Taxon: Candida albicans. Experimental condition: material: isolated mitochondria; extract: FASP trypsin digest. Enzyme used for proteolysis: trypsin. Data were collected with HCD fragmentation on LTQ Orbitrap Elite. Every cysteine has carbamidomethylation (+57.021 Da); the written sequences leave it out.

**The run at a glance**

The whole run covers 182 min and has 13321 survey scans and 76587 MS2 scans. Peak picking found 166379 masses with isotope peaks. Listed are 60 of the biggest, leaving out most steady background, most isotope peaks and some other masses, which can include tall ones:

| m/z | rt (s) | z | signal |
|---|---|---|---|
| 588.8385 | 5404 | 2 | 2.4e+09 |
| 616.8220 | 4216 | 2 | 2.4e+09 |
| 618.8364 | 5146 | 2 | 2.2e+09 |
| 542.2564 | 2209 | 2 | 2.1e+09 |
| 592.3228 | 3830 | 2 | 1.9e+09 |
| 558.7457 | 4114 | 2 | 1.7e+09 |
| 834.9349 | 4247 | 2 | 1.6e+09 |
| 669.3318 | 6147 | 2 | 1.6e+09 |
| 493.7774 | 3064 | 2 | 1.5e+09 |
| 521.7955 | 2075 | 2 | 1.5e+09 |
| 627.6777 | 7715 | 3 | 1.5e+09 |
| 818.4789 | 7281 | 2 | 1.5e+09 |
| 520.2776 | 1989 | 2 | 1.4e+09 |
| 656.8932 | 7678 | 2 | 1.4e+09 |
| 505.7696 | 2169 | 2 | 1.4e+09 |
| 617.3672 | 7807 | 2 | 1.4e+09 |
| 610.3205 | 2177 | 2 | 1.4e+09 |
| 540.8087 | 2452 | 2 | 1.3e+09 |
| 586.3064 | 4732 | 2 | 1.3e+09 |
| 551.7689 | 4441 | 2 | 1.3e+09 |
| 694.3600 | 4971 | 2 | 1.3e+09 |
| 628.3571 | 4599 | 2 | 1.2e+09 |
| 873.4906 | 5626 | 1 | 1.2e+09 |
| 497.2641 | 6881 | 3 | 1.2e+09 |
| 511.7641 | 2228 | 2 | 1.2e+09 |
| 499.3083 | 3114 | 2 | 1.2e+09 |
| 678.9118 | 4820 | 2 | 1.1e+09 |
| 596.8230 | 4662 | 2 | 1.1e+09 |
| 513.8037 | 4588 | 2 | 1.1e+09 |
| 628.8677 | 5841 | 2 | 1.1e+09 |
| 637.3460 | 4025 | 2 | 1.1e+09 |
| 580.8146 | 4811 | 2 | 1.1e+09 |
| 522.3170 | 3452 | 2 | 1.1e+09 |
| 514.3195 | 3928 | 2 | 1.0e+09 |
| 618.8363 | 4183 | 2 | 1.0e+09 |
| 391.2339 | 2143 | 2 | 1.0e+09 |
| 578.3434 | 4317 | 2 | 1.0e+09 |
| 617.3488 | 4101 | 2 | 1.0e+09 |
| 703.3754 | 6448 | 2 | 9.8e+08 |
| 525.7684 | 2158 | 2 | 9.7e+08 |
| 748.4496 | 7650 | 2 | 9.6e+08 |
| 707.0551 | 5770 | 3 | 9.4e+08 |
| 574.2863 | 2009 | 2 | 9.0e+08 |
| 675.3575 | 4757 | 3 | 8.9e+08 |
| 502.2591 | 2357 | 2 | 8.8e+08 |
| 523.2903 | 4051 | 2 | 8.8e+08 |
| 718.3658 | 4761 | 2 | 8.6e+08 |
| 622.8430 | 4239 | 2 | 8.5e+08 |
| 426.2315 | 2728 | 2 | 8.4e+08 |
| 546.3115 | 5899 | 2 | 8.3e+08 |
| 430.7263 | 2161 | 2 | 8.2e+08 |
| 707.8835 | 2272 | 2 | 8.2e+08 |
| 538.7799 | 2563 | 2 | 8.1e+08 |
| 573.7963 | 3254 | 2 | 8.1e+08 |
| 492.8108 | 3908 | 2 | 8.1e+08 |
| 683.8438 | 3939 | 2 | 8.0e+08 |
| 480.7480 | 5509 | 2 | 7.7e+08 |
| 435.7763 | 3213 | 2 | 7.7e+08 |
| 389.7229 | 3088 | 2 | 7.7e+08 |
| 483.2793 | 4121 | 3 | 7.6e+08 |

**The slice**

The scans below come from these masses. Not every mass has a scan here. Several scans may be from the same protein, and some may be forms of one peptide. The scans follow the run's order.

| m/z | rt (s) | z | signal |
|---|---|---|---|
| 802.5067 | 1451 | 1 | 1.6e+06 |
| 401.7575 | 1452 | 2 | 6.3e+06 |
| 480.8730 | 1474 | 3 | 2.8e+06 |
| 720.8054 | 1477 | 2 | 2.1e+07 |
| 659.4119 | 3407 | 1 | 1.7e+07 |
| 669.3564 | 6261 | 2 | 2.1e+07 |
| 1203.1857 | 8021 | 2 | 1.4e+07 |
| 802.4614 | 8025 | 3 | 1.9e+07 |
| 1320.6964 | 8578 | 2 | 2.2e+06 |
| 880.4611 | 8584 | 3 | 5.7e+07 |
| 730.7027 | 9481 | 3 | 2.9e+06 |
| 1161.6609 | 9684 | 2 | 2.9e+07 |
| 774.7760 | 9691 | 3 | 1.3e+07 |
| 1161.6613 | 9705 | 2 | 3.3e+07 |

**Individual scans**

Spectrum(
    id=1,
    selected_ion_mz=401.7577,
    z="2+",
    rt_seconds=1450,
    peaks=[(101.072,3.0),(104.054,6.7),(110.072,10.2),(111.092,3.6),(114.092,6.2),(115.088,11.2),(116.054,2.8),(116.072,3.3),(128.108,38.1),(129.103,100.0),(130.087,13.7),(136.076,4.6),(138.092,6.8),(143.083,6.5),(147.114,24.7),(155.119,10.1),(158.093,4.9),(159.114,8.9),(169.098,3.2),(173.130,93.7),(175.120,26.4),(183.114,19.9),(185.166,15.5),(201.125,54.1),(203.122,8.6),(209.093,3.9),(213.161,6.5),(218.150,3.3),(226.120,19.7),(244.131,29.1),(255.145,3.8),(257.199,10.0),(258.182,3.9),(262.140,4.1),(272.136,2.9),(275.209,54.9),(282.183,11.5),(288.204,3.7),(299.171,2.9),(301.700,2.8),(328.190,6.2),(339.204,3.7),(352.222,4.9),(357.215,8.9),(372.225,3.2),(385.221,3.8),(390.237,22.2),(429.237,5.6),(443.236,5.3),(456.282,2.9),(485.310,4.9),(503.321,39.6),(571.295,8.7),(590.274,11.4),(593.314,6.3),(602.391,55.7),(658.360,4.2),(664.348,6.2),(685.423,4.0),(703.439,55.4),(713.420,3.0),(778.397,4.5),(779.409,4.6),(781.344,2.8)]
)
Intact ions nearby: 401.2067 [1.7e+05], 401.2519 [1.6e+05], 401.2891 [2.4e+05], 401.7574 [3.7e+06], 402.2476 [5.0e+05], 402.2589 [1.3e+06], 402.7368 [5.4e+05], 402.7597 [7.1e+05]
Identified fragments:
ion	m/z
y1 +K	147.114
y2 +K	275.209
y3 +D	390.237
y4 +L	503.321
y5 +V	602.391
y5^2	301.700
y6 +T	703.439
y6^2	352.222
b2 +VT	201.125
y1-H2O	129.103
y1-NH3	130.087
y2-H2O	257.199
y2-NH3	258.182
y3-H2O	372.225
y4-H2O	485.310
y6-H2O	685.423
b2-H2O	183.114
b3-H2O	282.183
a2	173.130
internal-VL-CO	185.166
internal-VL	213.161
internal-DK	244.131
internal-VLD	328.190
internal-LDK	357.215
internal-TVLD	429.237
internal-VLDK	456.282
Match: VTVLDKK, probability 0.95
From: Adh5p (ADH5, A0A1D8PS45)

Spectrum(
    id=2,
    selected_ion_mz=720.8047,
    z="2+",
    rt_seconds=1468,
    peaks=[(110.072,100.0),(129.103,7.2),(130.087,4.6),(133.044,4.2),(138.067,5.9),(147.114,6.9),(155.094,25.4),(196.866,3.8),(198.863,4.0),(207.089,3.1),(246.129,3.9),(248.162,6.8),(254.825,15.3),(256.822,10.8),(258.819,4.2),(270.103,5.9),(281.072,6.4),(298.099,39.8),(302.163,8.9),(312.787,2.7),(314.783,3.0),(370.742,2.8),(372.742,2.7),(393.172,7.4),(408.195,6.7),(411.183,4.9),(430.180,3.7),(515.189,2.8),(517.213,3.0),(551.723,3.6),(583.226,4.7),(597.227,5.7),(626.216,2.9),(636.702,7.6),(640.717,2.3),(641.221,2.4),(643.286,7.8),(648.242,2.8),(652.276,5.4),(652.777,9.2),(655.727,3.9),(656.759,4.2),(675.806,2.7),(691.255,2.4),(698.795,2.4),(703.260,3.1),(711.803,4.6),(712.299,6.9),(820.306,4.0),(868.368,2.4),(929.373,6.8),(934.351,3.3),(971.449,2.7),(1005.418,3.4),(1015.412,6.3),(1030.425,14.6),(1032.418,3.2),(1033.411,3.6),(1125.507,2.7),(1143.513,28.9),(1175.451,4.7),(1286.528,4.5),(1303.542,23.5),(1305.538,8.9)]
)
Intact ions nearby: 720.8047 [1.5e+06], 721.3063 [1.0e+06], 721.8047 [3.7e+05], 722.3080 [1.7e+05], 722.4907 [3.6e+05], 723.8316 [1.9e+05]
Identified fragments:
ion	m/z
y1 +K	147.114
y2 +T	248.162
y3 +C	408.195
y8	929.373
y9 +T	1030.425
y10 +L	1143.513
y11 +C	1303.542
y11^2	652.276
b2 +HC	298.099
b3 +L	411.183
b7	820.306
b8 +N	934.351
b9 +V	1033.411
b9^2	517.213
b10^2 +C	597.227
y1-H2O	129.103
y1-NH3	130.087
y10-H2O	1125.507
y11-NH3	1286.528
b3-H2O	393.172
b9-H2O	1015.412
a2	270.103
a9	1005.418
prec-H2O^2	711.803
prec-NH3^2	712.299
imm(H)	110.072
imm(C(cam))	133.044
Match: HCLTGNDNVCTK, carrying a sodium ion in place of a proton (+21.982 Da) at an undetermined site, probability 0.90
From: Adh5p (ADH5, A0A1D8PS45)

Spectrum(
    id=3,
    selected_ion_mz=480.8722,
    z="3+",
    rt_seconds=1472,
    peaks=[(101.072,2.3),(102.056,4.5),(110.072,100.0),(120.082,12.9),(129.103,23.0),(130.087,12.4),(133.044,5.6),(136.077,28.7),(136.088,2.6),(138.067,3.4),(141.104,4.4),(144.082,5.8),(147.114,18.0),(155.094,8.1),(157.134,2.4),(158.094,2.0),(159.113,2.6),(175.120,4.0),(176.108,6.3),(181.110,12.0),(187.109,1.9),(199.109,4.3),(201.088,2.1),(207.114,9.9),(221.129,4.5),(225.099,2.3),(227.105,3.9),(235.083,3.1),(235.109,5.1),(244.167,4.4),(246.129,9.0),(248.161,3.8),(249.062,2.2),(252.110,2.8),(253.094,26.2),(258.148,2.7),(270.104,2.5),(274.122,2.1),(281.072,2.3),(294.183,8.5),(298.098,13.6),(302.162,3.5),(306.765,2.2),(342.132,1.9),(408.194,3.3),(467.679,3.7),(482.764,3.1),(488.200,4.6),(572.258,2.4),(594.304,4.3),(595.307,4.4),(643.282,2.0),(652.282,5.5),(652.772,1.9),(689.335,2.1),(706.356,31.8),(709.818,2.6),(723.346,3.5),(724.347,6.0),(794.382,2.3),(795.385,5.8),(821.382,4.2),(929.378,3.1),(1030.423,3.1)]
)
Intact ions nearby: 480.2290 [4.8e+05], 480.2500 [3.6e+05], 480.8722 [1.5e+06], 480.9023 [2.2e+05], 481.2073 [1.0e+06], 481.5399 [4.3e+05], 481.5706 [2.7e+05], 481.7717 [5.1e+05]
The same neutral mass as scan 2, at another charge and at about the same time. The peaks in common include that scan's b2, y1, y2, y3, y8, y9 and y11^2.
Identified fragments:
ion	m/z
y1 +K	147.114
y2 +T	248.161
y3 +C	408.194
y8	929.378
y9 +T	1030.423
y10^2 +L	572.258
y11^2 +C	652.282
b2 +HC	298.098
b8^2	467.679
y1-H2O	129.103
y1-NH3	130.087
a2	270.104
imm(H)	110.072
imm(C(cam))	133.044
Match: HCLTGNDNVCTK with a sodium ion in place of a proton (+21.982 Da); the site is not settled, probability 0.90
From: Adh5p (ADH5, A0A1D8PS45)

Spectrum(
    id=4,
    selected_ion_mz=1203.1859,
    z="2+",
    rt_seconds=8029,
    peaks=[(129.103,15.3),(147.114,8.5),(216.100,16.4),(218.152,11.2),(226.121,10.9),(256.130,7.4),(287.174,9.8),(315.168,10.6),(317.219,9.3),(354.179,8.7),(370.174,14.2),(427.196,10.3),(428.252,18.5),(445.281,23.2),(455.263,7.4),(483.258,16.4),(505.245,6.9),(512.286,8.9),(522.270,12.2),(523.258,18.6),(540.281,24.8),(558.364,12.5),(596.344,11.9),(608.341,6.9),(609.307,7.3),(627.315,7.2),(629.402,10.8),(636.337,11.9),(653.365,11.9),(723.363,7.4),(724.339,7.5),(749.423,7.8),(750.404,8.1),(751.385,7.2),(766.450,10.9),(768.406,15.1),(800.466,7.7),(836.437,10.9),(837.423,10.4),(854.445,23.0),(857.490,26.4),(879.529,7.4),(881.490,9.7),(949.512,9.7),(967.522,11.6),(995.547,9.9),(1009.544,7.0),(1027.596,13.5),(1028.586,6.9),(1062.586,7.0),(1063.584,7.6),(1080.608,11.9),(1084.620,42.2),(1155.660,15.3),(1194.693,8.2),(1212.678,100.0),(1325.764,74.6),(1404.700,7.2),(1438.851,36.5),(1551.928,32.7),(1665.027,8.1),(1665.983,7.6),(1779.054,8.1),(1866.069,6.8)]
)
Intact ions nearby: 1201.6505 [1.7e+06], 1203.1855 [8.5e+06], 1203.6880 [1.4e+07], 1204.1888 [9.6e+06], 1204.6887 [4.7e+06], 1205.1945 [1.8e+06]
Identified fragments:
ion	m/z
y1 +K	147.114
y2 +A	218.152
y3 +V	317.219
y4 +Q	445.281
y5 +I	558.364
y6 +A	629.402
y8 +GN	800.466
y9 +G	857.490
y11 +GL	1027.596
y12 +G	1084.620
y13 +A	1155.660
y14 +G	1212.678
y15 +I	1325.764
y16 +I	1438.851
y17 +L	1551.928
y18 +I	1665.027
y19 +N	1779.054
y20 +S	1866.069
b3 +SAG	216.100
b4 +V	315.168
b7 +GPA	540.281
b8 +S	627.315
b10 +NI	854.445
b11 +L	967.522
b12 +I	1080.608
y1-H2O	129.103
y4-NH3	428.252
b5-H2O	354.179
b7-H2O	522.270
b8-H2O	609.307
b9-NH3	724.339
b10-H2O	836.437
b10-NH3	837.423
b11-H2O	949.512
b12-NH3	1063.584
a4	287.174
a7	512.286
internal-GPA	226.121
internal-PAS	256.130
internal-PASN	370.174
internal-PASNI	483.258
internal-PASNIL	596.344
Match: SAGVGPASNILIIGAGGLGGNAIQVAK, probability 0.99
From: Adh5p (ADH5, A0A1D8PS45)

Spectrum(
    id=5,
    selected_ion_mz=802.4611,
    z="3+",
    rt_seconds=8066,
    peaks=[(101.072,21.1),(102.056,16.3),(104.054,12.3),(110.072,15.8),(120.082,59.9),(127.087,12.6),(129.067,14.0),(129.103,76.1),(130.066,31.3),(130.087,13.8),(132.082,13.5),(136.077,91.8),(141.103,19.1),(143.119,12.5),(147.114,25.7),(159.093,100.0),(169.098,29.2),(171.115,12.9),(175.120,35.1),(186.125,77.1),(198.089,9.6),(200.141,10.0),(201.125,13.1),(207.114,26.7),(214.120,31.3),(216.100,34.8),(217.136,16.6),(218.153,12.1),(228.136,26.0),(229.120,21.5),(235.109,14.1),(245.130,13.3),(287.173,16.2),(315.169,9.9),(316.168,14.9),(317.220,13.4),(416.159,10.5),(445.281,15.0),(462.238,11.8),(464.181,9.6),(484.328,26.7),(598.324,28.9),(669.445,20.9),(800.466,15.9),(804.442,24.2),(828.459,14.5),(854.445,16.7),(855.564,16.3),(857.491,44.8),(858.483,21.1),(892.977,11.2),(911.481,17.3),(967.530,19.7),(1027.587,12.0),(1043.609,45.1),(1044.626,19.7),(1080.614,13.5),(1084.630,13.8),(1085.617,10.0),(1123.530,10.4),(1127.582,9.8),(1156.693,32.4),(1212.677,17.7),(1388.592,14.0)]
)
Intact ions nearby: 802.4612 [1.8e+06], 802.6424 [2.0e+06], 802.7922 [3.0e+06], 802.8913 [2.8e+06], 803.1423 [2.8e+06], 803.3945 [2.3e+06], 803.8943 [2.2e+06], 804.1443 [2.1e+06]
The same neutral mass as scan 4, at another charge. Shared peaks include scan 4's b12, y1, y2, y3, y4, y8, y9 and y14.
Identified fragments:
ion	m/z
y1 +K	147.114
y2 +A	218.153
y3 +V	317.220
y4 +Q	445.281
y8	800.466
y9 +G	857.491
y14	1212.677
b3 +SAG	216.100
b4 +V	315.169
b10	854.445
b11 +L	967.530
b12 +I	1080.614
y1-H2O	129.103
y1-NH3	130.087
y2-H2O	200.141
y2-NH3	201.125
y14-NH3^2	598.324
b3-H2O	198.089
a4	287.173
internal-GVG	214.120
internal-AGV	228.136
imm(Q)	101.072
Match: SAGVGPASNILIIGAGGLGGNAIQVAK, probability 0.99
From: Adh5p (ADH5, A0A1D8PS45)

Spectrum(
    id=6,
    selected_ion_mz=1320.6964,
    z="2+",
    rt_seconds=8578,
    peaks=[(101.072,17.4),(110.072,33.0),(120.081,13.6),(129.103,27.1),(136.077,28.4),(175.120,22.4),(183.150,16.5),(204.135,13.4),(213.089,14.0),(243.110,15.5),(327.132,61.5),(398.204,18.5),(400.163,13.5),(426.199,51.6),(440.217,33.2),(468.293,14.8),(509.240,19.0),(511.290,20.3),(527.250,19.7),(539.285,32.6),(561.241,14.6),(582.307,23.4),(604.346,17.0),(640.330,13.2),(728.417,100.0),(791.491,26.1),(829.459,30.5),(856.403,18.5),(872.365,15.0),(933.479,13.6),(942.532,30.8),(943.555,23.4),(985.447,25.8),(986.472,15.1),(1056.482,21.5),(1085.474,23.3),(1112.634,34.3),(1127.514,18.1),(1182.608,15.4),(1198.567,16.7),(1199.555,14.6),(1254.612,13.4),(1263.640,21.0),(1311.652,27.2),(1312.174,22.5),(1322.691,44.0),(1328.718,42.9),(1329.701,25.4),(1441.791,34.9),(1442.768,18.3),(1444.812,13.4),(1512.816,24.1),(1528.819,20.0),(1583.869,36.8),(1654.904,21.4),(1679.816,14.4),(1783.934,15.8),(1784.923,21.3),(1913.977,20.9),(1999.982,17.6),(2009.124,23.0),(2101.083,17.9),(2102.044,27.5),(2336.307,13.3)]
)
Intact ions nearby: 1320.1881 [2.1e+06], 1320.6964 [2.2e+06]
Identified fragments:
ion	m/z
y4	468.293
y6 +PY	728.417
y7 +T	829.459
y8 +L	942.532
y10 +AV	1112.634
y12 +TD	1328.718
y13 +I	1441.791
y14 +A	1512.816
y15 +A	1583.869
y16 +A	1654.904
y17 +E	1783.934
y20 +TSE	2101.083
y24^2	1263.640
b4	440.217
b5 +V	539.285
b6 +T	640.330
b8 +SE	856.403
b9 +E	985.447
b10 +A	1056.482
b11 +A	1127.514
b12 +A	1198.567
b13 +I	1311.652
y1-H2O	129.103
y24-H2O^2	1254.612
b17-H2O	1679.816
a2	183.150
a5	511.290
internal-PDN	327.132
internal-PDNV	426.199
internal-PYHAI	582.307
imm(H)	110.072
imm(Y)	136.077
y17+i	1784.923
Match: IPDNVTSEEAAAITDAVLTPYHAIK picked at isotope +1, probability 0.99
From: Adh5p (ADH5, A0A1D8PS45)

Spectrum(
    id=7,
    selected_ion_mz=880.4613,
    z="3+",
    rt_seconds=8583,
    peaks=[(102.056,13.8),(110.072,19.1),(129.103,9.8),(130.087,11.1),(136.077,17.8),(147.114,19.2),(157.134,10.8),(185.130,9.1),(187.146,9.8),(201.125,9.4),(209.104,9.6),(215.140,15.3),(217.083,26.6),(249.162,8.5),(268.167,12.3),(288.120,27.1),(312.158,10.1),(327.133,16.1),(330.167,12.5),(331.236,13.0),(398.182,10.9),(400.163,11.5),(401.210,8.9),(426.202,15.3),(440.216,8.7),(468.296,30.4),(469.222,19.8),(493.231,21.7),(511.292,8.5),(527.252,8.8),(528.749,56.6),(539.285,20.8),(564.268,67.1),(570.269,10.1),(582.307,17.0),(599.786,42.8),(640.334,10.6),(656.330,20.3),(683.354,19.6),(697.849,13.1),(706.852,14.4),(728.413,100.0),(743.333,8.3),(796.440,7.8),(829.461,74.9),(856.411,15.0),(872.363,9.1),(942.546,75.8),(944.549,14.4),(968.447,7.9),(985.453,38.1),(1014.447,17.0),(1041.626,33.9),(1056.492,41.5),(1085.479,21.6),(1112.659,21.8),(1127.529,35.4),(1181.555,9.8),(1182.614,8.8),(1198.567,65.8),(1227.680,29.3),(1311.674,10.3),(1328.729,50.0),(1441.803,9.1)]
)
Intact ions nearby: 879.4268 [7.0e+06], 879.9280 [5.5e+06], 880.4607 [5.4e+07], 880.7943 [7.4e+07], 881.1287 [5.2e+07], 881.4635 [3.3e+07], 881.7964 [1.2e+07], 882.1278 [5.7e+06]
Identified fragments:
ion	m/z
y1 +K	147.114
y3 +AI	331.236
y4 +H	468.296
y6 +PY	728.413
y7 +T	829.461
y8 +L	942.546
y10 +AV	1112.659
y11 +D	1227.680
y12 +T	1328.729
y13 +I	1441.803
b4	440.216
b5 +V	539.285
b6 +T	640.334
b8 +SE	856.411
b9 +E	985.453
b10 +A	1056.492
b11 +A	1127.529
b12 +A	1198.567
y1-H2O	129.103
y1-NH3	130.087
a5	511.292
internal-AI-CO	157.134
internal-AI	185.130
internal-IT-CO	187.146
internal-VT	201.125
internal-HA	209.104
internal-IT	215.140
internal-SE	217.083
internal-TDA	288.120
internal-ITD-H2O	312.158
internal-ITD	330.167
internal-PYH	398.182
internal-PYHA	469.222
internal-PYHAI	582.307
imm(E)	102.056
imm(H)	110.072
imm(Y)	136.077
Match: PIDNVTSEEAAAITDAVLTPYHAIK, probability 0.70

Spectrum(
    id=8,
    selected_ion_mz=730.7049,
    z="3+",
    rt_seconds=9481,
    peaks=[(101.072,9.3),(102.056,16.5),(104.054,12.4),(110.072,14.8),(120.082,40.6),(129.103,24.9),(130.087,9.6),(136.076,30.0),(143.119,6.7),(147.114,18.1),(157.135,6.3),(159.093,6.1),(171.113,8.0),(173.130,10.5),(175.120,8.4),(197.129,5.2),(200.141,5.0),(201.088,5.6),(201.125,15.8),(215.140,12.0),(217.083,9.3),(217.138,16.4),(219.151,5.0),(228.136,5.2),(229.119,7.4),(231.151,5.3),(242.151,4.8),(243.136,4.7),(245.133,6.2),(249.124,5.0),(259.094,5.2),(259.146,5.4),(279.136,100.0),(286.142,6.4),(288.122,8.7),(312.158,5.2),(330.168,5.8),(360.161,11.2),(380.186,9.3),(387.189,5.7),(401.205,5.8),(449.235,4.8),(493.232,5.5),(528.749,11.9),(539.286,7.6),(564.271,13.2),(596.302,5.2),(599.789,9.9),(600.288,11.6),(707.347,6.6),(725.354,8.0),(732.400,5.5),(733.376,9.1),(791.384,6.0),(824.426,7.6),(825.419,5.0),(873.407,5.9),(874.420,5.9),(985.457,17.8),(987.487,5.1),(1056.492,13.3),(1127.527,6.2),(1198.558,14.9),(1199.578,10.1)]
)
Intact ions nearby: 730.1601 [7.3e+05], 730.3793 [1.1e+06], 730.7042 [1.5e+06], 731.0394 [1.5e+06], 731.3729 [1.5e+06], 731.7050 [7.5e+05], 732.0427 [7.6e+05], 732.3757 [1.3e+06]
Identified fragments:
ion	m/z
y2 +PY	279.136
y3 +T	380.186
b5	539.286
b9	985.457
b10 +A	1056.492
b11 +A	1127.527
b12 +A	1198.558
internal-DAV	286.142
internal-TDA	288.122
internal-ITD-H2O	312.158
internal-ITD	330.168
internal-TDAV	387.189
internal-AITD	401.205
imm(E)	102.056
imm(Y)	136.076
Match: IPDNVTSEEAAAITDAVLTPY, probability 0.90
From: Adh5p (ADH5, A0A1D8PS45)

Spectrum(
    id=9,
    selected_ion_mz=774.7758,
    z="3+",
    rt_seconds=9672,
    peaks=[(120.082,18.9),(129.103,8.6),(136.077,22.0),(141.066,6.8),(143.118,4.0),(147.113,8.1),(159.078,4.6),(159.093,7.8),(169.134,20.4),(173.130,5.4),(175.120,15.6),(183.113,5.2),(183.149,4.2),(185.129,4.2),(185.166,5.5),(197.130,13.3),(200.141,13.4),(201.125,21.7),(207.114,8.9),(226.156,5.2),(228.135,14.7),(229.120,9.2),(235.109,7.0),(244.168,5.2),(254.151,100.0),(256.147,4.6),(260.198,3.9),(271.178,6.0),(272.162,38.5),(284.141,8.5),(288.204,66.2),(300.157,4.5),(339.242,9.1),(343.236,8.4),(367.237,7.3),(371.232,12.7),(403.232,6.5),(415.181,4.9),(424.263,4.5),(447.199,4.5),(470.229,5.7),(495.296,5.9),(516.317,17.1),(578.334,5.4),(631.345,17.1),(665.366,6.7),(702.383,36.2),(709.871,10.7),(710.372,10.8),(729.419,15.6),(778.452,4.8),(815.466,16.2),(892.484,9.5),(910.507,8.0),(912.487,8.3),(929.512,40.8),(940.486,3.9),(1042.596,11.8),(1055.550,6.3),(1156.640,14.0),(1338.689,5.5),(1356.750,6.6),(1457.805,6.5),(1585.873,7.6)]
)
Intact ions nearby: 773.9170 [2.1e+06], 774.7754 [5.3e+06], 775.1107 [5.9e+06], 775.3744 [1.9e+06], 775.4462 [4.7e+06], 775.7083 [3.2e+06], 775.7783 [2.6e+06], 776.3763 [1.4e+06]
Identified fragments:
ion	m/z
y1 +R	175.120
y2 +L	288.204
y3 +D	403.232
y4 +L	516.317
y5 +D	631.345
y6 +A	702.383
y7 +L	815.466
y8 +N	929.512
y9 +I	1042.596
y10 +N	1156.640
y12 +SL	1356.750
y13 +T	1457.805
y15 +GA	1585.873
b2 +GT	159.078
b3 +I	272.162
b4 +V	371.232
y2-NH3	271.178
y8-NH3	912.487
b2-H2O	141.066
b3-H2O	254.151
a3	244.168
a4	343.236
internal-VP-CO	169.134
internal-SL-CO	173.130
internal-SL-H2O	183.113
internal-LA	185.129
internal-VP	197.130
internal-LN-CO	200.141
internal-SL	201.125
internal-LN	228.135
internal-DL	229.120
internal-LAD	300.157
internal-PVGL	367.237
internal-PVGLGA	495.296
Match: GTIVPVGLGATSLNINLADLDLR, probability 0.99
From: Adh5p (ADH5, A0A1D8PS45)

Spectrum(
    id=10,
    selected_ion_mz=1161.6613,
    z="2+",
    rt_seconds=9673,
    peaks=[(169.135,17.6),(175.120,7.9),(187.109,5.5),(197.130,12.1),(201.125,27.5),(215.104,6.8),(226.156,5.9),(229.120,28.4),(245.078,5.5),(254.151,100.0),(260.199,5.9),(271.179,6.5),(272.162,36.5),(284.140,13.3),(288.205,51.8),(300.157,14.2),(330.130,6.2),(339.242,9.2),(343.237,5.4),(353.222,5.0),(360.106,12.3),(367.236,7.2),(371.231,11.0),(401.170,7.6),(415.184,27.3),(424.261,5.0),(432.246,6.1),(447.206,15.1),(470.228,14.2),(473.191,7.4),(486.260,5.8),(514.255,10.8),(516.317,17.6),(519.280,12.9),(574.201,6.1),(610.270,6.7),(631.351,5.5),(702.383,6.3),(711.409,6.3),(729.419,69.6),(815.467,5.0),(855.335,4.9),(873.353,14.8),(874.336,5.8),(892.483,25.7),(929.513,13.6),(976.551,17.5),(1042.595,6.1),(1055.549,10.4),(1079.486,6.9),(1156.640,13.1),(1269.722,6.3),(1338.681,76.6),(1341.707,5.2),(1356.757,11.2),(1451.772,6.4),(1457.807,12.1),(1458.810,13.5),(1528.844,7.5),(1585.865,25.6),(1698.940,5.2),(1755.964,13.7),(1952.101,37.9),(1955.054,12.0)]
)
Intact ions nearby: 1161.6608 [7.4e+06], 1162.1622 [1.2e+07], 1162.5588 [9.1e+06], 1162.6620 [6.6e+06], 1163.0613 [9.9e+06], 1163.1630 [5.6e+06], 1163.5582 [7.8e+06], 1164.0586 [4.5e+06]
Same neutral mass as scan 9, in a different charge state and at about the same time. The peaks in common include that scan's y6, y7, y8, y9, y10, y12, y13 and y15.
Identified fragments:
ion	m/z
y1 +R	175.120
y2 +L	288.205
y4 +LD	516.317
y5 +D	631.351
y6 +A	702.383
y7 +L	815.467
y8 +N	929.513
y9 +I	1042.595
y10 +N	1156.640
y11 +L	1269.722
y12 +S	1356.757
y13 +T	1457.807
y14 +A	1528.844
y15 +G	1585.865
y16 +L	1698.940
y17 +G	1755.964
y19 +PV	1952.101
y19^2	976.551
b3 +GTI	272.162
b4 +V	371.231
y2-NH3	271.179
b3-H2O	254.151
b4-H2O	353.222
a4	343.237
internal-VP-CO	169.135
internal-VP	197.130
internal-SL	201.125
internal-PVGL	367.236
internal-PVGLG	424.261
y13+i	1458.810
Match: GTIVPVGLGATSLNINLADLDLR, probability 0.99
From: Adh5p (ADH5, A0A1D8PS45)
Further peaks fit a co-eluting peptide: DLADVDDEIPWYYPLSGDLK, charge 2, m/z 1162.56; its peaks: b2 229.120, y2 260.199, b3 300.157, b4 415.184, y4 432.246, b5 514.255, y5 519.280, y7 729.419, b8 873.353, y8 892.483, y9 1055.549, y11 1338.681, y12 1451.772

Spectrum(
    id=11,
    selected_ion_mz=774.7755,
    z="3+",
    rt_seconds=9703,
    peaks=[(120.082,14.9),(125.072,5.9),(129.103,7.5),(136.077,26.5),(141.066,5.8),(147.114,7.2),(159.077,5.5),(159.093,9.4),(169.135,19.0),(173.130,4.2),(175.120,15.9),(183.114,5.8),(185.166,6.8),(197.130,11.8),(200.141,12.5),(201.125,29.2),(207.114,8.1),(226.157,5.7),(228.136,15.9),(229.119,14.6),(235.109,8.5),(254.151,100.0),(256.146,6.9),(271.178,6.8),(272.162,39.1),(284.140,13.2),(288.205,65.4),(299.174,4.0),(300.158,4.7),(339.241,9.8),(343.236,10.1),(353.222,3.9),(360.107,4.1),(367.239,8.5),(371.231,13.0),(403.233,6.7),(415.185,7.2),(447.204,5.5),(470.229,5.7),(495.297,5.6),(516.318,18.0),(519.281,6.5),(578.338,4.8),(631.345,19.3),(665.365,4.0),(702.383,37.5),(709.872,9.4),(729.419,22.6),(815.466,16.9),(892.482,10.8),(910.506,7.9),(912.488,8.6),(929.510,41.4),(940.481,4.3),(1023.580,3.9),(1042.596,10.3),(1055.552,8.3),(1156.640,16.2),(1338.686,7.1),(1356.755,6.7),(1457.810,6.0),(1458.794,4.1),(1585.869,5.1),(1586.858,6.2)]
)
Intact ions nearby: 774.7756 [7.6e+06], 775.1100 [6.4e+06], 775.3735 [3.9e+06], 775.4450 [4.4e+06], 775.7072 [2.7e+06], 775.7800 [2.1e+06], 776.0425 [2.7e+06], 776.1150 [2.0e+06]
The same precursor as scan 9. The peaks in common include scan 9's y6, y7, y8, y9, y10, y12, y13 and y15.
Identified fragments:
ion	m/z
y1 +R	175.120
y2 +L	288.205
y3 +D	403.233
y4 +L	516.318
y5 +D	631.345
y6 +A	702.383
y7 +L	815.466
y8 +N	929.510
y9 +I	1042.596
y10 +N	1156.640
y12 +SL	1356.755
y13 +T	1457.810
y15 +GA	1585.869
b2 +GT	159.077
b3 +I	272.162
b4 +V	371.231
y2-NH3	271.178
y8-NH3	912.488
b2-H2O	141.066
b3-H2O	254.151
b4-H2O	353.222
a4	343.236
internal-VP-CO	169.135
internal-SL-CO	173.130
internal-SL-H2O	183.114
internal-VP	197.130
internal-LN-CO	200.141
internal-SL	201.125
internal-LN	228.136
internal-DL	229.119
internal-NLA	299.174
internal-LAD	300.158
internal-PVGL	367.239
internal-ADLD	415.185
internal-PVGLGA	495.297
Match: GTIVPVGLGATSLNINLADLDLR, probability 0.99
From: Adh5p (ADH5, A0A1D8PS45)

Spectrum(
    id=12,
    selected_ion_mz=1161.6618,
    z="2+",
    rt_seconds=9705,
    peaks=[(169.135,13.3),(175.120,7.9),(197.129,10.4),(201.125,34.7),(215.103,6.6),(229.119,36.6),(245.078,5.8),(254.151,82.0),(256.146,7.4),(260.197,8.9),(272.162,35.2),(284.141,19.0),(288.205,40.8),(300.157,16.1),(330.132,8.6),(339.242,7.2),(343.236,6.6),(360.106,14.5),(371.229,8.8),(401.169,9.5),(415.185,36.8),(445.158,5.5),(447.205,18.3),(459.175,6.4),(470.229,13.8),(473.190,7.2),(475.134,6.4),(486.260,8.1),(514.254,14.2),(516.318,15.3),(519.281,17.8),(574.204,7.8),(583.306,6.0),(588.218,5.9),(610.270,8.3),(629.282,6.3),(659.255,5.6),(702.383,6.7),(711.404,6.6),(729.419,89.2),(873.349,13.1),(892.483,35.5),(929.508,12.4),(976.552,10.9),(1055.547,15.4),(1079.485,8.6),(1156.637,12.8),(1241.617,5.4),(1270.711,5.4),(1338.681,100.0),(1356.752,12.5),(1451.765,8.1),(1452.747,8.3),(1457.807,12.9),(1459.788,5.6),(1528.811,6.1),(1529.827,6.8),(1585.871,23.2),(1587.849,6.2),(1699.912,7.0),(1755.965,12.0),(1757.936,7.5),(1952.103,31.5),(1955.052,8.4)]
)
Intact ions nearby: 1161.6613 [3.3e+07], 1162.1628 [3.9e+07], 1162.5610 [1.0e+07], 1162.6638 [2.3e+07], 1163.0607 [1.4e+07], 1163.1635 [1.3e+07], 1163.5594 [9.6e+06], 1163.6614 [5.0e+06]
Same precursor as scan 10. Shared peaks include scan 10's y8, y10, y12, y13, y15, y17, y19 and y19^2.
Identified fragments:
ion	m/z
y1 +R	175.120
y2 +L	288.205
y4 +LD	516.318
y6 +AD	702.383
y8 +NL	929.508
y10 +NI	1156.637
y12 +SL	1356.752
y13 +T	1457.807
y15 +GA	1585.871
y17 +GL	1755.965
y19 +PV	1952.103
y19^2	976.552
b3 +GTI	272.162
b4 +V	371.229
b3-H2O	254.151
a4	343.236
Match: GTIVPVGLGATSLNINLADLDLR, probability 0.99
From: Adh5p (ADH5, A0A1D8PS45)
Further peaks fit a co-eluting peptide: DLADVDDEIPWYYPLSGDLK, charge 2, m/z 1162.56; its peaks: b2 229.119, y2 260.197, b3 300.157, b4 415.185, b5 514.254, y5 519.281, b6 629.282, y7 729.419, b8 873.349, y8 892.483, y9 1055.547, y11 1338.681, y12 1451.765

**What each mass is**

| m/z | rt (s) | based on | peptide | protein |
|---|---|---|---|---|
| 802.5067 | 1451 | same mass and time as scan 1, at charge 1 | VTVLDKK | ADH5 |
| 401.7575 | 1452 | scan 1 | VTVLDKK | ADH5 |
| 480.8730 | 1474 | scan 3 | HCLTGNDNVCTK with a sodium ion in place of a proton (+21.982 Da) (unlocalised) | ADH5 |
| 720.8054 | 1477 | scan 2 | HCLTGNDNVCTK + a sodium ion in place of a proton (+21.982 Da) (site open) | ADH5 |
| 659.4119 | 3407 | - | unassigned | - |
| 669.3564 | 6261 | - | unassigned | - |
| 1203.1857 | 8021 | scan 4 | SAGVGPASNILIIGAGGLGGNAIQVAK | ADH5 |
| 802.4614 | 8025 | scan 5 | SAGVGPASNILIIGAGGLGGNAIQVAK | ADH5 |
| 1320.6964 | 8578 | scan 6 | IPDNVTSEEAAAITDAVLTPYHAIK picked at isotope +1 | ADH5 |
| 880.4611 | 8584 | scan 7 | PIDNVTSEEAAAITDAVLTPYHAIK (uncertain) | - |
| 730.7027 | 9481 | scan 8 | IPDNVTSEEAAAITDAVLTPY | ADH5 |
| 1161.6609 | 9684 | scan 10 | GTIVPVGLGATSLNINLADLDLR | ADH5 |
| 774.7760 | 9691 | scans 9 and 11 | GTIVPVGLGATSLNINLADLDLR | ADH5 |
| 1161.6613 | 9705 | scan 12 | GTIVPVGLGATSLNINLADLDLR | ADH5 |

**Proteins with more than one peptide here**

- Scans 1, 2, 3, 4, 5, 6, 8, 9, 10, 11 and 12: 6 peptides of Adh5p (ADH5, A0A1D8PS45). These scans cover residues 100-111, 140-191, 197-203 and 255-277 of its 336 residues.